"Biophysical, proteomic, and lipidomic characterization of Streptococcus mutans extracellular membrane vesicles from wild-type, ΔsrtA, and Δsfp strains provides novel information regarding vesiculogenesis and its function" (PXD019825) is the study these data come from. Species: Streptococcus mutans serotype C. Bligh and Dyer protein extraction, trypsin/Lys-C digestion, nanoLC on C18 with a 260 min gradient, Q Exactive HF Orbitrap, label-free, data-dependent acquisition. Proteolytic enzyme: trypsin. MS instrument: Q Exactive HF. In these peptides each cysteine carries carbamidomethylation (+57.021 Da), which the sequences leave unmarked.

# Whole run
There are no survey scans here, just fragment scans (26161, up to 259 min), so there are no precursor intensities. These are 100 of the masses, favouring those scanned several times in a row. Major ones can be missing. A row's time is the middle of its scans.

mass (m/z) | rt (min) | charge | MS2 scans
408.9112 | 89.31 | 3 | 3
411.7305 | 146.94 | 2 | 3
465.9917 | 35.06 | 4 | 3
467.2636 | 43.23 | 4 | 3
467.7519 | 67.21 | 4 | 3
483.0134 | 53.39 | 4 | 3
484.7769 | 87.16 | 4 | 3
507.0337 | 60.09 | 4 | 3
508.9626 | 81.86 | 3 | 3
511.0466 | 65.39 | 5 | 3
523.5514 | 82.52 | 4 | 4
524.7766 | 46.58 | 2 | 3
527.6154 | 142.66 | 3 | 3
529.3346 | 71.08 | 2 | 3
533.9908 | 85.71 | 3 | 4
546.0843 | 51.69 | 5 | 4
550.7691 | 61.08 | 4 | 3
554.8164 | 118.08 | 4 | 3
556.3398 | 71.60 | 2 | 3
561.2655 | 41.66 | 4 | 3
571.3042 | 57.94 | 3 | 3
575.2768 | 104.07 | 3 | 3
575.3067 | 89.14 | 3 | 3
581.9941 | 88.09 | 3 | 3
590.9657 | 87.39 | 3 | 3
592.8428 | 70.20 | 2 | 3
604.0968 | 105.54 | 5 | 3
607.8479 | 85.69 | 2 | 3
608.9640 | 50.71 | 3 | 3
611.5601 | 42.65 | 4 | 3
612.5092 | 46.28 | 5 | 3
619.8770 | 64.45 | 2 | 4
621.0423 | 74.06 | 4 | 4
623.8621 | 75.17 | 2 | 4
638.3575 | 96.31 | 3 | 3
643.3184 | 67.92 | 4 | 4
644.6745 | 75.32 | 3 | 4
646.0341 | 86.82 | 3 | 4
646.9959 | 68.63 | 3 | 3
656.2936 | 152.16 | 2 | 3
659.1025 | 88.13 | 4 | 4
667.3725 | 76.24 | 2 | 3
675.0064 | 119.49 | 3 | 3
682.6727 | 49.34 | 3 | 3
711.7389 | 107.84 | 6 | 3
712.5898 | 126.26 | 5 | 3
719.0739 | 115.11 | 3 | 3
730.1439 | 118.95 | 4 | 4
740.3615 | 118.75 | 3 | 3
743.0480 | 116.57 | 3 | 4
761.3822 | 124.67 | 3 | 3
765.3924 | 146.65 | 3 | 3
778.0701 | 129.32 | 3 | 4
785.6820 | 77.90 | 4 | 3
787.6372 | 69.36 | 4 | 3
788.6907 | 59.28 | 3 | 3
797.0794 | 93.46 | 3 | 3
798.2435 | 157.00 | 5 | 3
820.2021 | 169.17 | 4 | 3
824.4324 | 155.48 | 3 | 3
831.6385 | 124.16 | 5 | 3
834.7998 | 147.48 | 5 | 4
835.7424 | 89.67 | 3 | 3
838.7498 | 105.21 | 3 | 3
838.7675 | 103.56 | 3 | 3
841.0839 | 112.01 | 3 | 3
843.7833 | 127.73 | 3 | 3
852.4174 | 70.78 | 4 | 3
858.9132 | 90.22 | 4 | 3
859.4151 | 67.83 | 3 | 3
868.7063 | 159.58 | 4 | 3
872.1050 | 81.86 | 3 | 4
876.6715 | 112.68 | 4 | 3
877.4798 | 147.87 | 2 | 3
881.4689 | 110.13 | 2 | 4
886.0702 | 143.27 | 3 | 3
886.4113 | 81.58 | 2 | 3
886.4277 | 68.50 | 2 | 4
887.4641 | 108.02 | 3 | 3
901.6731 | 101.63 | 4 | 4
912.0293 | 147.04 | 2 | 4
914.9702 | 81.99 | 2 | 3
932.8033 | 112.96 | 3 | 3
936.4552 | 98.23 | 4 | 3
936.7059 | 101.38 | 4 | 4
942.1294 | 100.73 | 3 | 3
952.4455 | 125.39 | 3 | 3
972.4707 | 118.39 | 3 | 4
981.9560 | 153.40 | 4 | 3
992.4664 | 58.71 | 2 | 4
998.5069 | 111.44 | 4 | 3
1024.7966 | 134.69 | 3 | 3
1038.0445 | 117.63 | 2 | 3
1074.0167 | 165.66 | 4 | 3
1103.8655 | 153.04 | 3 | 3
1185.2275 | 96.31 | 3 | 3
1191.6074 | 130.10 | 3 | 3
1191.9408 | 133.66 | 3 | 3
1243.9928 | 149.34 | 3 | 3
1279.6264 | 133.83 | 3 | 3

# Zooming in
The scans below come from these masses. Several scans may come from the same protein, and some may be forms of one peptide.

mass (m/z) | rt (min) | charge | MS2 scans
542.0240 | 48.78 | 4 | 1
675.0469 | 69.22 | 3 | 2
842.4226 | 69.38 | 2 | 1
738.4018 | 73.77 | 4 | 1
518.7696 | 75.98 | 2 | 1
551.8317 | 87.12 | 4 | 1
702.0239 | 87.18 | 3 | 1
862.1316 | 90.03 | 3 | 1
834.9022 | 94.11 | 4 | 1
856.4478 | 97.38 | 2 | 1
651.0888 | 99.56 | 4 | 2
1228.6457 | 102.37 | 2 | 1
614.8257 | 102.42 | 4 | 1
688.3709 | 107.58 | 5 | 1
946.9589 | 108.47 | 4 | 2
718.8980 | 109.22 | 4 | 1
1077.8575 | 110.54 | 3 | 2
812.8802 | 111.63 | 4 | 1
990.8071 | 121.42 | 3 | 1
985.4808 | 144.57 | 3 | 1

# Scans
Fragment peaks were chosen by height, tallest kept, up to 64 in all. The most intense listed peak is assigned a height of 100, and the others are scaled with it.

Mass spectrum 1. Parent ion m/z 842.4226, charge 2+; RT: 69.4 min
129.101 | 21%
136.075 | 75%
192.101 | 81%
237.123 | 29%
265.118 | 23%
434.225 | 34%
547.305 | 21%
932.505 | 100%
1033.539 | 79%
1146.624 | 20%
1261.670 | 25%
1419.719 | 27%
Best candidate: YTGTDLTGTLNLSAEK
Probability correct: 90%
Close rivals: none
From: Osmoprotectant ABC transporter substrate-binding protein (IGS65_007395, A0AAX1K1X3)
Marked peaks: 129.101 y1-H2O+, 136.075 imm(Y), 237.123 a2+, 265.118 b2+, 434.225 y4+, 547.305 y5+, 932.505 y9+, 1033.539 y10+, 1146.624 y11+, 1261.670 y12+, 1419.719 y14+

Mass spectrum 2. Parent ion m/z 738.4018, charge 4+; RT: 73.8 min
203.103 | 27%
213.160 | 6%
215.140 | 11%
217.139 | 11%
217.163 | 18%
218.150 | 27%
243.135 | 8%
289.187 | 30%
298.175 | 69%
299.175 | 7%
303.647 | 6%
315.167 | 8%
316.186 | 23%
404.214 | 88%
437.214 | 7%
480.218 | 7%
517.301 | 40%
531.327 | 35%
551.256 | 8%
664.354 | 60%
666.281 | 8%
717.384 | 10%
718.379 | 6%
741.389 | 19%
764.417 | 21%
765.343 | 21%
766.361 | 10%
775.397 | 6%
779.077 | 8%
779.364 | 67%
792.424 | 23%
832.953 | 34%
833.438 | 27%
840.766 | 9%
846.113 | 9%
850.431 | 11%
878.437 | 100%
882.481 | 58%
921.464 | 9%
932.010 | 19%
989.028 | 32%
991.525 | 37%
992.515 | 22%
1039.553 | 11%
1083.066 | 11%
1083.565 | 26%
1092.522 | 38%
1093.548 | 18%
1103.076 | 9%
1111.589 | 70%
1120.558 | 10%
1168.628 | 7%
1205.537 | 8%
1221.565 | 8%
Best candidate: TTLVSNLGSTNVVHQALIRNDADIAATR
Probability correct: 90%
Close rivals: none
From: Osmoprotectant ABC transporter substrate-binding protein (IGS65_007395, A0AAX1K1X3)
Marked peaks: 203.103 b2+, 298.175 b3-H2O+, 315.167 y6-NH3++, 316.186 b3+, 531.327 y5+, 717.384 y7+, 741.389 y21+++, 764.417 y14++, 779.077 y22+++, 832.953 y15++, 846.113 y24+++, 882.481 y16++, 932.010 y17++, 989.028 y18++, 1039.553 y19++, 1083.066 y20++, 1083.565 y20++ iso1, 1103.076 y21-NH3++, 1111.589 y21++

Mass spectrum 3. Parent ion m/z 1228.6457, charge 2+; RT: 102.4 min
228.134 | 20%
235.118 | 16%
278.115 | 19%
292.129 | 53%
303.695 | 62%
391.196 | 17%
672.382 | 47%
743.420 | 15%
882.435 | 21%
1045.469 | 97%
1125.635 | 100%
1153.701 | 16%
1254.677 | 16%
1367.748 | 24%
Best candidate: LNYQVDDQLLEPSVVAHQFLK
Probability correct: 90%
Close rivals: none
From: Osmoprotectant ABC transporter substrate-binding protein (IGS65_007395, A0AAX1K1X3)
Marked peaks: 228.134 b2+, 278.115 int(NY), 292.129 int(YQ), 391.196 b3+, 672.382 y5+, 743.420 y6+, 1125.635 y10+, 1254.677 y11+, 1367.748 y12+

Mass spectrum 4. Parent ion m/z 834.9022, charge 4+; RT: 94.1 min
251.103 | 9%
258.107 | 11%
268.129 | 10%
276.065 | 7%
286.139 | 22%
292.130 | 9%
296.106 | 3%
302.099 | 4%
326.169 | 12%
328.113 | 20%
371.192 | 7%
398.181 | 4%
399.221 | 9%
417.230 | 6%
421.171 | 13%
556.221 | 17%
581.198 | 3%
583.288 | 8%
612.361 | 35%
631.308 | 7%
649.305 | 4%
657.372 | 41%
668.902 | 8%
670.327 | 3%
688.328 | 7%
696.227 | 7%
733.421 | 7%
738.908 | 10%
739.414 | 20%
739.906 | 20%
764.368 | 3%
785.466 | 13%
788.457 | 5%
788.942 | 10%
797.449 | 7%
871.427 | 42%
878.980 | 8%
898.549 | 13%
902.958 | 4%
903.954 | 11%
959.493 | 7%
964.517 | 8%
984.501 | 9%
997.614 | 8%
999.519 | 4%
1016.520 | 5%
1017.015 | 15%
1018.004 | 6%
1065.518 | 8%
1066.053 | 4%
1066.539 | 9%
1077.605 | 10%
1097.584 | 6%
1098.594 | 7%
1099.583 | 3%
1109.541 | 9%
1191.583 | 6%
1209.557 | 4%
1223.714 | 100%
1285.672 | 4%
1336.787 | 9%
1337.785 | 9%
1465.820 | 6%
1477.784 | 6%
Best candidate: TTTIMASYSYGEDCYQEIPEVLKPYHIK
Probability correct: 90%
Close rivals: none
From: Glycerol dehydrogenase (IGS65_001785, A0AAX1K409)
Marked peaks: 251.103 int(SY), 258.107 int(QE), 276.065 int(DC), 286.139 b3-H2O+, 292.130 int(YQ), 302.099 int(GED), 326.169 int(PEV), 371.192 int(QEI), 398.181 int(PYH), 399.221 b4-H2O+, 417.230 b4+, 421.171 int(YQE), 581.198 int(CYQE), 612.361 y10++, 657.372 y5+, 668.902 y11++, 688.328 b7-H2O+, 733.421 y12++, 785.466 y6+, 788.457 y13-H2O++, 788.942 y13-NH3++, 797.449 y13++, 878.980 y14++, 898.549 y7+, 997.614 y8+, 1016.520 y16++, 1109.541 y18++, 1223.714 y10+, 1336.787 y11+, 1337.785 y11+ iso1, 1465.820 y12+

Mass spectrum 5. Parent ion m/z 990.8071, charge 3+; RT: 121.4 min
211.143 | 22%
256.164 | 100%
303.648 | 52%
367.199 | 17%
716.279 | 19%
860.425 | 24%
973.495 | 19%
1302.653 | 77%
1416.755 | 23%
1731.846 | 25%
Best candidate: IAAMSTTESSIM(+15.99)ANMISELINHELGYK
Probability correct: 30%
Close rivals: IAAM(+15.99)STTESSIMANMISELINHELGYK, 20%; IAAMSTTESSIMANM(+15.99)ISELINHELGYK, 10%
Localization is not certain.
From: Osmoprotectant ABC transporter substrate-binding protein (IGS65_007395, A0AAX1K1X3), if the peptide is right
Marked peaks for the first candidate: 256.164 b3+, 367.199 y3+, 860.425 y7+, 973.495 y8+, 1302.653 y11+, 1731.846 y15+

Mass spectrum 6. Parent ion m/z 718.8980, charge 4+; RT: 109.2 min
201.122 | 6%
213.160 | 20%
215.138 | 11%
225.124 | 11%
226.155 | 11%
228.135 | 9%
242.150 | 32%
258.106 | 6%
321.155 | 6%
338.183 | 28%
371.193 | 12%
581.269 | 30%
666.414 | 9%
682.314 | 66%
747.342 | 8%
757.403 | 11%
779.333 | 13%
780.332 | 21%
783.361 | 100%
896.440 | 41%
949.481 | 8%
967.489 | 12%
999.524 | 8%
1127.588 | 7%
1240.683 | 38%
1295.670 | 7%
Best candidate: LQELGLTKEDIPKIVEVALTTNEYR
Probability correct: 90%
Close rivals: none
From: Glycerol dehydrogenase (IGS65_001785, A0AAX1K409)
Marked peaks: 213.160 int(IV), 215.138 int(LT), 225.124 b2-NH3+, 226.155 int(PK), 242.150 b2+, 258.106 int(QE), 321.155 y2-NH3+, 338.183 y2+, 371.193 b3+, 581.269 y4+, 682.314 y5+, 783.361 y6+, 896.440 y7+, 949.481 y8-H2O+, 967.489 y8+, 1127.588 b10+, 1240.683 b11+

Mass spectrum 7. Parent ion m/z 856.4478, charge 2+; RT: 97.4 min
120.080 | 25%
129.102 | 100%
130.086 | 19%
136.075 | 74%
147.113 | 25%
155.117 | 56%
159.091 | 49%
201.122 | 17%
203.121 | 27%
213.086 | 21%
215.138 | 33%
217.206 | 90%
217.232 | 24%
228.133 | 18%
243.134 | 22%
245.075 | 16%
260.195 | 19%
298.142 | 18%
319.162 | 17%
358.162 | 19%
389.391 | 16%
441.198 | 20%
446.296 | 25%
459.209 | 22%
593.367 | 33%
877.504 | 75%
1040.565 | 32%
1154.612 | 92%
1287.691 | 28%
Best candidate: LEDTVNYGQVFSVLK
Probability correct: 99%
Close rivals: none
From: 7,8-dihydroneopterin aldolase (folB, A0AAX1K401)
Marked peaks: 120.080 imm(F), 129.102 y1-H2O+, 130.086 y1-NH3+, 136.075 imm(Y), 147.113 y1+, 201.122 int(TV), 215.138 a2+, 228.133 int(QV), 243.134 b2+, 245.075 int(ED), 260.195 y2+, 358.162 b3+, 441.198 b4-H2O+, 446.296 y4+, 459.209 b4+, 593.367 y5+, 877.504 y8+, 1040.565 y9+, 1154.612 y10+

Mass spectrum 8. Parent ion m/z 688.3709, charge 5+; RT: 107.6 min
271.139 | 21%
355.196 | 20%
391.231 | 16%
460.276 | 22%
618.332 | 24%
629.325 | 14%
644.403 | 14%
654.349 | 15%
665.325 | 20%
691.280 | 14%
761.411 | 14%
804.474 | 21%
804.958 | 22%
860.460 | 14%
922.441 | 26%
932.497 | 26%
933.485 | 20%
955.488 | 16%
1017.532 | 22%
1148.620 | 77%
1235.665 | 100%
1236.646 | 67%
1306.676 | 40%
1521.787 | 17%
Best candidate: VIAQAPEKYFWAGIGDGISKAPEVEHAILEAK
Probability correct: 90%
Close rivals: none
From: Glycerol dehydrogenase (IGS65_001785, A0AAX1K409)
Marked peaks: 271.139 int(AQA), 355.196 int(PEK), 391.231 y7++, 460.276 y4+, 618.332 y11++, 644.403 y6+, 665.325 int(PEKYF), 761.411 y14++, 932.497 y18++, 1017.532 y20++, 1235.665 y11+, 1306.676 y12+

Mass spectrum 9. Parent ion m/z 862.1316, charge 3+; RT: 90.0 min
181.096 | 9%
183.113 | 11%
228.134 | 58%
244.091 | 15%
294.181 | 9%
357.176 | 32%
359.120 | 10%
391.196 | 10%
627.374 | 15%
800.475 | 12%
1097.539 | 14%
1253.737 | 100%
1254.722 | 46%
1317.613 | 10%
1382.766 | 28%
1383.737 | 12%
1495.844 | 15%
Relative to scan 3, this peptide measures about 128.10 Da heavier. Shared peaks include scan 3's b2+ and b3+. Moved by the same mass: scan 3's y5+ to 800.475 (y6+ here), y10+ to 1253.737 (y11+ here), y11+ to 1382.766 (y12+ here), y12+ to 1495.844 (y13+ here).
Best candidate: LNYQVDDQLLEPSVVAHQFLKK
Probability correct: 90%
Close rivals: none
From: Osmoprotectant ABC transporter substrate-binding protein (IGS65_007395, A0AAX1K1X3)
Marked peaks: 228.134 b2+, 244.091 int(DQ), 357.176 int(DQL), 359.120 int(DDQ), 391.196 b3+, 627.374 y11++, 800.475 y6+, 1253.737 y11+, 1382.766 y12+, 1495.844 y13+

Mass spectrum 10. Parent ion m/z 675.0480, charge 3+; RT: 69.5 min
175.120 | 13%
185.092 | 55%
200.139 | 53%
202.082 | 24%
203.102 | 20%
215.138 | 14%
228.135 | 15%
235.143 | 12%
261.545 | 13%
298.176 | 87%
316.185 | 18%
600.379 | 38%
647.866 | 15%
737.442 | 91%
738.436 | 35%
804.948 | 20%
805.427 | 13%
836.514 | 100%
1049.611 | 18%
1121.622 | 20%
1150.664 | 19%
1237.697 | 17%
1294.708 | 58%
Relative to scan 2, the neutral mass is about 927.46 Da lighter. Shared peaks include that scan's b2+ and b3+. Shifted by that mass, divided by the ion's charge: that scan's y21++ to 647.866 (y12++ here).
Best candidate: TTLVSNLGSTNVVHQALIR
Probability correct: 99%
Close rivals: none
From: Osmoprotectant ABC transporter substrate-binding protein (IGS65_007395, A0AAX1K1X3)
Marked peaks: 175.120 y1+, 185.092 b2-H2O+, 200.139 int(NL-CO), 202.082 int(SN), 203.102 b2+, 215.138 int(TL), 228.135 int(NL), 298.176 b3-H2O+, 316.185 b3+, 600.379 y5+, 647.866 y12++, 737.442 y6+, 804.948 y15++, 836.514 y7+, 1049.611 y9+, 1150.664 y10+, 1237.697 y11+, 1294.708 y12+

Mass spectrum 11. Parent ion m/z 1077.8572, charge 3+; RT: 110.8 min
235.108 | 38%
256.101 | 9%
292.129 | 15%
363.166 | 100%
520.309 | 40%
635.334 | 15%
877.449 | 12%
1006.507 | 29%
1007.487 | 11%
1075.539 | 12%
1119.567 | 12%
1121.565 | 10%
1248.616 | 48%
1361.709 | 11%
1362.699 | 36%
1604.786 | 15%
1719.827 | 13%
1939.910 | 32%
Best candidate: no reliable match
Seems to contain ions of: AYQISQFDEPIGYNGWIEIELEDGSTKK, charge 3, m/z 1077.53; its peaks: 235.108 b2+, 363.166 b3+, 520.309 y5+, 635.334 y6+, 1006.507 y9+, 1361.709 y12+

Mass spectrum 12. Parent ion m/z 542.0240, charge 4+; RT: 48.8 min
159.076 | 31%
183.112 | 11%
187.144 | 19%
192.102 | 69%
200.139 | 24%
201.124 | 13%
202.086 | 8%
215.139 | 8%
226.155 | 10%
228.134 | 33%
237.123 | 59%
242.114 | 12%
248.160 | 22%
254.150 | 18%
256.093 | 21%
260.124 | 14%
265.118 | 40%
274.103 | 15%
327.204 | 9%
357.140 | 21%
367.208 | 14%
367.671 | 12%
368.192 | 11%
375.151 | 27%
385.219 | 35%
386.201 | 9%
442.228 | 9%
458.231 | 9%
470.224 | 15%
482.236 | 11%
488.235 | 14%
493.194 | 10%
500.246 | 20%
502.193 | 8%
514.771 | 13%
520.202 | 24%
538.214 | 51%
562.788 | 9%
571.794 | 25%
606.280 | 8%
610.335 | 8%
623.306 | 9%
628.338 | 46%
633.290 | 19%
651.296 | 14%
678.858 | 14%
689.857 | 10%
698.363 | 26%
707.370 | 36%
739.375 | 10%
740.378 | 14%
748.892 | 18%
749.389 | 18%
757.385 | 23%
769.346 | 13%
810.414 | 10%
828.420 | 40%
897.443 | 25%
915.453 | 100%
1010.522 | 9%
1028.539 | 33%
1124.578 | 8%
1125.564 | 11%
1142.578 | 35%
Compared with scan 1, the neutral mass is about 481.24 Da heavier. The peaks in common include that scan's b2+. Shifted by that mass: scan 1's y4+ to 915.453 (y8+ here), y5+ to 1028.539 (y9+ here).
Best candidate: YTGTDLTGTLNLSAEKDHTK
Probability correct: 99%
Close rivals: none
From: Osmoprotectant ABC transporter substrate-binding protein (IGS65_007395, A0AAX1K1X3)
Marked peaks: 159.076 int(TG), 183.112 int(LS-H2O), 187.144 int(LT-CO), 200.139 int(LN-CO), 201.124 int(LS), 215.139 int(LT), 228.134 int(LN), 237.123 a2+, 242.114 y4-NH3++, 248.160 y2+, 256.093 int(GTD-H2O), 260.124 int(TGT), 265.118 b2+, 274.103 int(GTD), 367.208 y3-H2O+, 368.192 y3-NH3+, 375.151 int(TGTD), 385.219 y3+, 386.201 int(GTLN), 458.231 y8++, 482.236 y4-H2O+, 500.246 y4+, 514.771 y9++, 520.202 b5-H2O+, 538.214 b5+, 562.788 y10-H2O++, 571.794 y10++, 610.335 y5-H2O+, 623.306 a6+, 628.338 y5+, 633.290 b6-H2O+, 651.296 b6+, 678.858 y12++, 698.363 y13-H2O++, 707.370 y13++, 739.375 y6-H2O+, 748.892 y14-H2O++, 749.389 y14-H2O++ iso1, 757.385 y6+, 810.414 y7-H2O+, 828.420 y7+, 897.443 y8-H2O+, 915.453 y8+, 1010.522 y9-H2O+, 1028.539 y9+, 1124.578 y10-H2O+, 1142.578 y10+

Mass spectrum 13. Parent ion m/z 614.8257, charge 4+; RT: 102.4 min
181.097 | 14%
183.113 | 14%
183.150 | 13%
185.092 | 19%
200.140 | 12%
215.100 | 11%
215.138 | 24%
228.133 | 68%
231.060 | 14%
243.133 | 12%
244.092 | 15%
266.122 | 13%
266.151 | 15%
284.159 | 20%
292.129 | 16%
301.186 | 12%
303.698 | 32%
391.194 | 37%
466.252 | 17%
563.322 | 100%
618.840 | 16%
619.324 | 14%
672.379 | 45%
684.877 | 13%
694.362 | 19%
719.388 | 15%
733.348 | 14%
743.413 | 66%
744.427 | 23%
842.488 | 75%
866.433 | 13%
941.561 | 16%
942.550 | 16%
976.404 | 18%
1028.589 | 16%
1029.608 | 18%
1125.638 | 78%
The same neutral mass as scan 3, at another charge and at about the same time. Recurring here: that scan's b2+, b3+, y5+, y6+ and y10+.
Best candidate: LNYQVDDQLLEPSVVAHQFLK
Probability correct: 90%
Close rivals: none
From: Osmoprotectant ABC transporter substrate-binding protein (IGS65_007395, A0AAX1K1X3)
Marked peaks: 185.092 int(PS), 200.140 a2+, 215.100 int(VD), 215.138 int(LE-CO), 228.133 b2+, 231.060 int(DD), 243.133 int(LE), 244.092 int(DQ), 266.122 int(HQ), 266.151 int(PSV-H2O), 284.159 int(PSV), 292.129 int(YQ), 391.194 b3+, 563.322 y10++, 618.840 y11-H2O++, 619.324 y11-NH3++, 672.379 y5+, 733.348 b6+, 743.413 y6+, 842.488 y7+, 941.561 y8+, 1028.589 y9+, 1125.638 y10+

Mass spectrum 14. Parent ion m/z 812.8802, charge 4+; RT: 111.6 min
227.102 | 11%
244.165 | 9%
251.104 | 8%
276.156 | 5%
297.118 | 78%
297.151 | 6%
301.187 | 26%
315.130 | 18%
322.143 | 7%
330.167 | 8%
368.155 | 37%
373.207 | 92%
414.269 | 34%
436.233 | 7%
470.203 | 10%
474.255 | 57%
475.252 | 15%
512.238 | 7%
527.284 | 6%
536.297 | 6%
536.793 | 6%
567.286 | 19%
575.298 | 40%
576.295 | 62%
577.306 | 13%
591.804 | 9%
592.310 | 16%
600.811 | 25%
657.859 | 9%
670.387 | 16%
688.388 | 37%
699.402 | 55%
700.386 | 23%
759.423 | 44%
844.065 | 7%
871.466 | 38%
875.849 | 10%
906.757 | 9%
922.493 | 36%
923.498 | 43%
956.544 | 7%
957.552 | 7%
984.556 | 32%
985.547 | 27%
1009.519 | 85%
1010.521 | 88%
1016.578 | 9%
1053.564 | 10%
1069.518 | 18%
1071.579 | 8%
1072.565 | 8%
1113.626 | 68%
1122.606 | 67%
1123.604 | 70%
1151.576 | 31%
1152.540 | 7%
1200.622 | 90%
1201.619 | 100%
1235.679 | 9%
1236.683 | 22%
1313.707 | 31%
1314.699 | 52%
Best candidate: no reliable match

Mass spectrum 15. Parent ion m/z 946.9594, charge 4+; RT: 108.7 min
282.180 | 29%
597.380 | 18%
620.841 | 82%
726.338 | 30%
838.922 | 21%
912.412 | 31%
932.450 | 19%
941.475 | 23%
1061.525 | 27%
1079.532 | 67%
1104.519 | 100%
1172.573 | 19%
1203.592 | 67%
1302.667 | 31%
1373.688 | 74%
Best candidate: ELDKPTFTFPTICSNCSAGTAIAVVYNDDHSLLK
Probability correct: 60%
Close rivals: none
From: Glycerol dehydrogenase (IGS65_001785, A0AAX1K409), if the peptide is right
Marked peaks: 597.380 y5+, 932.450 b8+, 941.475 y8+, 1061.525 b9-H2O+, 1079.532 b9+, 1104.519 y9+, 1203.592 y10+, 1302.667 y11+, 1373.688 y12+

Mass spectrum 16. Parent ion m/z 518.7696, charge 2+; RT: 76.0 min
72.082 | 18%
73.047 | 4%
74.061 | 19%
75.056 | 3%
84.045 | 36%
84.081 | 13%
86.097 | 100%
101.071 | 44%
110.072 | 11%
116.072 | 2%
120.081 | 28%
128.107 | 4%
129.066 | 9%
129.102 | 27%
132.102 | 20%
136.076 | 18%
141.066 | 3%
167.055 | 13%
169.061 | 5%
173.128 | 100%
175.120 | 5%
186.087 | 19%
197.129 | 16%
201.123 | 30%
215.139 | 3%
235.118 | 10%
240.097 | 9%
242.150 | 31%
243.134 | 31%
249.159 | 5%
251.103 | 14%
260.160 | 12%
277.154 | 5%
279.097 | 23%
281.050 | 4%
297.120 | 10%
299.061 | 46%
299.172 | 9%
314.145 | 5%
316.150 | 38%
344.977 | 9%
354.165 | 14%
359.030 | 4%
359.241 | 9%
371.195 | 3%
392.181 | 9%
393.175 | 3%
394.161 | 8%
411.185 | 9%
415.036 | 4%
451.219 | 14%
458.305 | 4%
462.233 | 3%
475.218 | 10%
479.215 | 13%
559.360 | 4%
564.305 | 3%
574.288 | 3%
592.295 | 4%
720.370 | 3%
Best candidate: TVDYLGQQL
Probability correct: 99%
Close rivals: none
From: Glycerol dehydrogenase (IGS65_001785, A0AAX1K409)
Marked peaks: 72.082 imm(V), 74.061 a1+, 84.045 imm(Q-NH3), 86.097 imm(L/I), 101.071 imm(Q), 132.102 y1+, 136.076 imm(Y), 173.128 a2+, 186.087 int(GQ), 201.123 b2+, 242.150 y2-H2O+, 243.134 y2-NH3+, 249.159 int(YL-CO), 251.103 int(DY-CO), 260.160 y2+, 277.154 int(YL), 279.097 int(DY), 299.172 int(LGQ), 314.145 int(GQQ), 316.150 b3+, 371.195 y3-NH3+, 392.181 int(DYL), 451.219 a4+, 462.233 int(YLGQ), 479.215 b4+, 564.305 a5+, 574.288 b5-H2O+, 592.295 b5+

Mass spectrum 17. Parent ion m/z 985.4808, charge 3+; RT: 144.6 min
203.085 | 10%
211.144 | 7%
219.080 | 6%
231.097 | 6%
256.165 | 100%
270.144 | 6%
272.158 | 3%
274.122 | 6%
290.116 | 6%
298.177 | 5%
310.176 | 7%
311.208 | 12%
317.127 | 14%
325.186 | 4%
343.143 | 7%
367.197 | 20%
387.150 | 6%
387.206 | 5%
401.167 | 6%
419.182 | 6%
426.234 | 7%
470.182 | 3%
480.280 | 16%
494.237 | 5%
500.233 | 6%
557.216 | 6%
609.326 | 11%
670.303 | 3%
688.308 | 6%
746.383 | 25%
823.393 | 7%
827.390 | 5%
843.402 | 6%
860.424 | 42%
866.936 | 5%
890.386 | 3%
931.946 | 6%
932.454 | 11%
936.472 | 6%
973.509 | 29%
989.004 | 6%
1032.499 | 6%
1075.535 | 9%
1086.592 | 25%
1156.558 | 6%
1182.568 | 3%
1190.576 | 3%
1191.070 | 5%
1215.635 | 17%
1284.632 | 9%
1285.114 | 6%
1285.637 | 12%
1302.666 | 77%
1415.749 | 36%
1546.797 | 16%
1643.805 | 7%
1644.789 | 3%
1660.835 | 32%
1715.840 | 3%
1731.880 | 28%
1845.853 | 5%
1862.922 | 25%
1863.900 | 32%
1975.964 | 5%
Best candidate: IAAMSTTESSIMANMISELINHELGYK
Probability correct: 99%
Close rivals: none
From: Osmoprotectant ABC transporter substrate-binding protein (IGS65_007395, A0AAX1K1X3)
Marked peaks: 203.085 int(AM), 219.080 int(MS), 231.097 int(TE), 256.165 b3+, 274.122 int(AAM), 290.116 int(AMS), 310.176 y2+, 317.127 int(MAN), 367.197 y3+, 387.206 b4+, 480.280 y4+, 494.237 int(INHE), 609.326 y5+, 746.383 y6+, 843.402 y7-NH3+, 860.424 y7+, 973.509 y8+, 1075.535 y19++, 1086.592 y9+, 1190.576 y21++, 1191.070 y21++ iso1, 1215.635 y10+, 1285.637 y11-NH3+, 1302.666 y11+, 1415.749 y12+, 1546.797 y13+, 1643.805 y14-NH3+, 1660.835 y14+, 1731.880 y15+, 1862.922 y16+

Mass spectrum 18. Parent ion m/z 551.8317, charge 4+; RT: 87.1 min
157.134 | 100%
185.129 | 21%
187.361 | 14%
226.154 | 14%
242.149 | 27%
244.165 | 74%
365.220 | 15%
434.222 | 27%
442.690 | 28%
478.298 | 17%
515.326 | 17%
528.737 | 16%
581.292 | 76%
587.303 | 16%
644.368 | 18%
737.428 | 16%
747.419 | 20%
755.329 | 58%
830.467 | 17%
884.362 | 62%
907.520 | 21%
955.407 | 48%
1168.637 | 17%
Best candidate: ALGLPIRLQELGLTKEDIPK
Probability correct: 60%
Close rivals: none
From: Glycerol dehydrogenase (IGS65_001785, A0AAX1K409), if the peptide is right
Marked peaks: 157.134 a2+, 185.129 b2+, 226.154 y2-H2O+, 242.149 b3+, 244.165 y2+, 737.428 int(PIRLQE), 830.467 y7+

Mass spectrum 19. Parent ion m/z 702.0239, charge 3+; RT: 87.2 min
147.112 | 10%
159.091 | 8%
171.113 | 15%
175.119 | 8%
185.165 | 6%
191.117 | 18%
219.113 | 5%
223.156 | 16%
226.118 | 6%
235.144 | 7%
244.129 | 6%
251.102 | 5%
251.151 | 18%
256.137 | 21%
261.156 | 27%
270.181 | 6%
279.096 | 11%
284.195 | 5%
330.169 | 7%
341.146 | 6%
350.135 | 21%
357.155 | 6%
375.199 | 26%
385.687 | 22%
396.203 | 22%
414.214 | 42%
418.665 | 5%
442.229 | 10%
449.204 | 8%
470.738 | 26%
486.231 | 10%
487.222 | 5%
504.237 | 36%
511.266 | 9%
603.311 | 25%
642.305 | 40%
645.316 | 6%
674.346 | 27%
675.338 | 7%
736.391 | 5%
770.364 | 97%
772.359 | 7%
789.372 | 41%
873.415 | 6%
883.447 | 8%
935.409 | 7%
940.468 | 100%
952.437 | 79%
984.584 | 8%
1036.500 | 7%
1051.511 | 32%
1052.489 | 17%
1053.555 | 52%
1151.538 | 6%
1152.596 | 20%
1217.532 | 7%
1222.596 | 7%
Best candidate: HIYPMQIGLVYDAVENNK
Probability correct: 99%
Close rivals: none
From: Osmoprotectant ABC transporter substrate-binding protein (IGS65_007395, A0AAX1K1X3)
Marked peaks: 147.112 y1+, 171.113 int(IG), 223.156 a2+, 244.129 y2-NH3+, 251.102 int(YD-CO), 251.151 b2+, 256.137 b4++, 261.156 y2+, 270.181 int(GLV), 279.096 int(YD), 284.195 int(IGL), 350.135 int(YDA), 375.199 y3+, 385.687 b6++, 396.203 b3-H2O+, 414.214 b3+, 442.229 b7++, 449.204 int(VYDA), 470.738 b8++, 486.231 y4-H2O+, 487.222 y4-NH3+, 504.237 y4+, 511.266 b4+, 603.311 y5+, 642.305 b5+, 674.346 y6+, 770.364 b6+, 789.372 y7+, 883.447 b7+, 935.409 y8-NH3+, 940.468 b8+, 952.437 y8+, 1051.511 y9+, 1053.555 b9+

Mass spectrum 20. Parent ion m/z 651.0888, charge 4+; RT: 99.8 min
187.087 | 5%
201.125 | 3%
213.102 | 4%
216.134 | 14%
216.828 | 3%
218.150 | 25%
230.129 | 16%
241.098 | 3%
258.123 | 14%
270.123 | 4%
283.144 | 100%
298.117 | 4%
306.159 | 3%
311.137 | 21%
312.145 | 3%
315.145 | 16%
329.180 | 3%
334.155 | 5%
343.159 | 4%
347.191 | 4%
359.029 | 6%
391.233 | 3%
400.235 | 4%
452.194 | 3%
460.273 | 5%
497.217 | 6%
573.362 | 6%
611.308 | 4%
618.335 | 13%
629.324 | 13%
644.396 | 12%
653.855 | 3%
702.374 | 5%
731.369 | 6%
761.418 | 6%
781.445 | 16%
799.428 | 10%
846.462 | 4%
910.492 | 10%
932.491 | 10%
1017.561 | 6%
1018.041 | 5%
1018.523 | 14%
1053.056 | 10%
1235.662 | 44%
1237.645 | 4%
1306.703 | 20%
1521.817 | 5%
Against scan 8, this peptide measures about 836.49 Da lighter. Shared peaks include scan 8's y4+, y6+, y7++, y11+, y11++, y12+, y14++ and y18++.
Best candidate: YFWAGIGDGISKAPEVEHAILEAK
Probability correct: 99%
Close rivals: none
From: Glycerol dehydrogenase (IGS65_001785, A0AAX1K409)
Marked peaks: 201.125 y2-NH3+, 216.134 int(SK), 218.150 y2+, 230.129 int(WA-CO), 258.123 int(WA), 283.144 a2+, 306.159 int(FW-CO), 311.137 b2+, 315.145 int(WAG), 329.180 y3-H2O+, 334.155 int(FW), 343.159 int(GIGD), 347.191 y3+, 391.233 y7++, 460.273 y4+, 497.217 b3+, 573.362 y5+, 618.335 y11++, 644.396 y6+, 653.855 y12++, 702.374 y21+++, 761.418 y14++, 781.445 y7+, 846.462 y16++, 910.492 y8+, 932.491 y18++, 1017.561 y20++, 1053.056 y21++, 1235.662 y11+, 1306.703 y12+, 1521.817 y14+

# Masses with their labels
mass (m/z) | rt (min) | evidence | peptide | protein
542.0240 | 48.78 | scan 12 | YTGTDLTGTLNLSAEKDHTK | Osmoprotectant ABC transporter substrate-binding protein (A0AAX1K1X3)
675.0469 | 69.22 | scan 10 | TTLVSNLGSTNVVHQALIR | Osmoprotectant ABC transporter substrate-binding protein (A0AAX1K1X3)
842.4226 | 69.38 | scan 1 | YTGTDLTGTLNLSAEK | Osmoprotectant ABC transporter substrate-binding protein (A0AAX1K1X3)
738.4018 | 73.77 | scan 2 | TTLVSNLGSTNVVHQALIRNDADIAATR | Osmoprotectant ABC transporter substrate-binding protein (A0AAX1K1X3)
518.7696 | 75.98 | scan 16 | TVDYLGQQL | Glycerol dehydrogenase (A0AAX1K409)
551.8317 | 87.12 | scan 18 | ALGLPIRLQELGLTKEDIPK (uncertain) | Glycerol dehydrogenase (A0AAX1K409), if the peptide is right
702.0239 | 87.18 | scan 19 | HIYPMQIGLVYDAVENNK | Osmoprotectant ABC transporter substrate-binding protein (A0AAX1K1X3)
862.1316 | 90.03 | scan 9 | LNYQVDDQLLEPSVVAHQFLKK | Osmoprotectant ABC transporter substrate-binding protein (A0AAX1K1X3)
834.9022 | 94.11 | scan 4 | TTTIMASYSYGEDCYQEIPEVLKPYHIK | Glycerol dehydrogenase (A0AAX1K409)
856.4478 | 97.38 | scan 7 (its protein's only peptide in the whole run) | LEDTVNYGQVFSVLK | folB (rests on one peptide)
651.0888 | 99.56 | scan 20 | YFWAGIGDGISKAPEVEHAILEAK | Glycerol dehydrogenase (A0AAX1K409)
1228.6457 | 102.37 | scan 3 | LNYQVDDQLLEPSVVAHQFLK | Osmoprotectant ABC transporter substrate-binding protein (A0AAX1K1X3)
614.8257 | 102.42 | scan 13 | LNYQVDDQLLEPSVVAHQFLK | Osmoprotectant ABC transporter substrate-binding protein (A0AAX1K1X3)
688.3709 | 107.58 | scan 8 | VIAQAPEKYFWAGIGDGISKAPEVEHAILEAK | Glycerol dehydrogenase (A0AAX1K409)
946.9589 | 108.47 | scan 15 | ELDKPTFTFPTICSNCSAGTAIAVVYNDDHSLLK (uncertain) | Glycerol dehydrogenase (A0AAX1K409), if the peptide is right
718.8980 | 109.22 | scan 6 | LQELGLTKEDIPKIVEVALTTNEYR | Glycerol dehydrogenase (A0AAX1K409)
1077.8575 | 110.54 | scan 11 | unlabelled | -
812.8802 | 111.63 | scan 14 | unlabelled | -
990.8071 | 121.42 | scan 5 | IAAMSTTESSIM(+15.99)ANMISELINHELGYK (only a guess) | Osmoprotectant ABC transporter substrate-binding protein (A0AAX1K1X3), if the peptide is right
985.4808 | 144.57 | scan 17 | IAAMSTTESSIMANMISELINHELGYK | Osmoprotectant ABC transporter substrate-binding protein (A0AAX1K1X3)

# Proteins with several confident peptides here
- Scans 1, 2, 3, 9, 10, 12, 13, 17 and 19: 8 peptides of Osmoprotectant ABC transporter substrate-binding protein (IGS65_007395, A0AAX1K1X3). These scans cover residues 40-114, 197-214 and 281-302 of its 311 residues. Scan 5 may belong here too.
- Scans 4, 6, 8, 16 and 20: 5 peptides of Glycerol dehydrogenase (IGS65_001785, A0AAX1K409). These scans cover residues 2-29, 155-186, 316-340 and 355-363 of its 363 residues. Scans 15 and 18 may belong here too.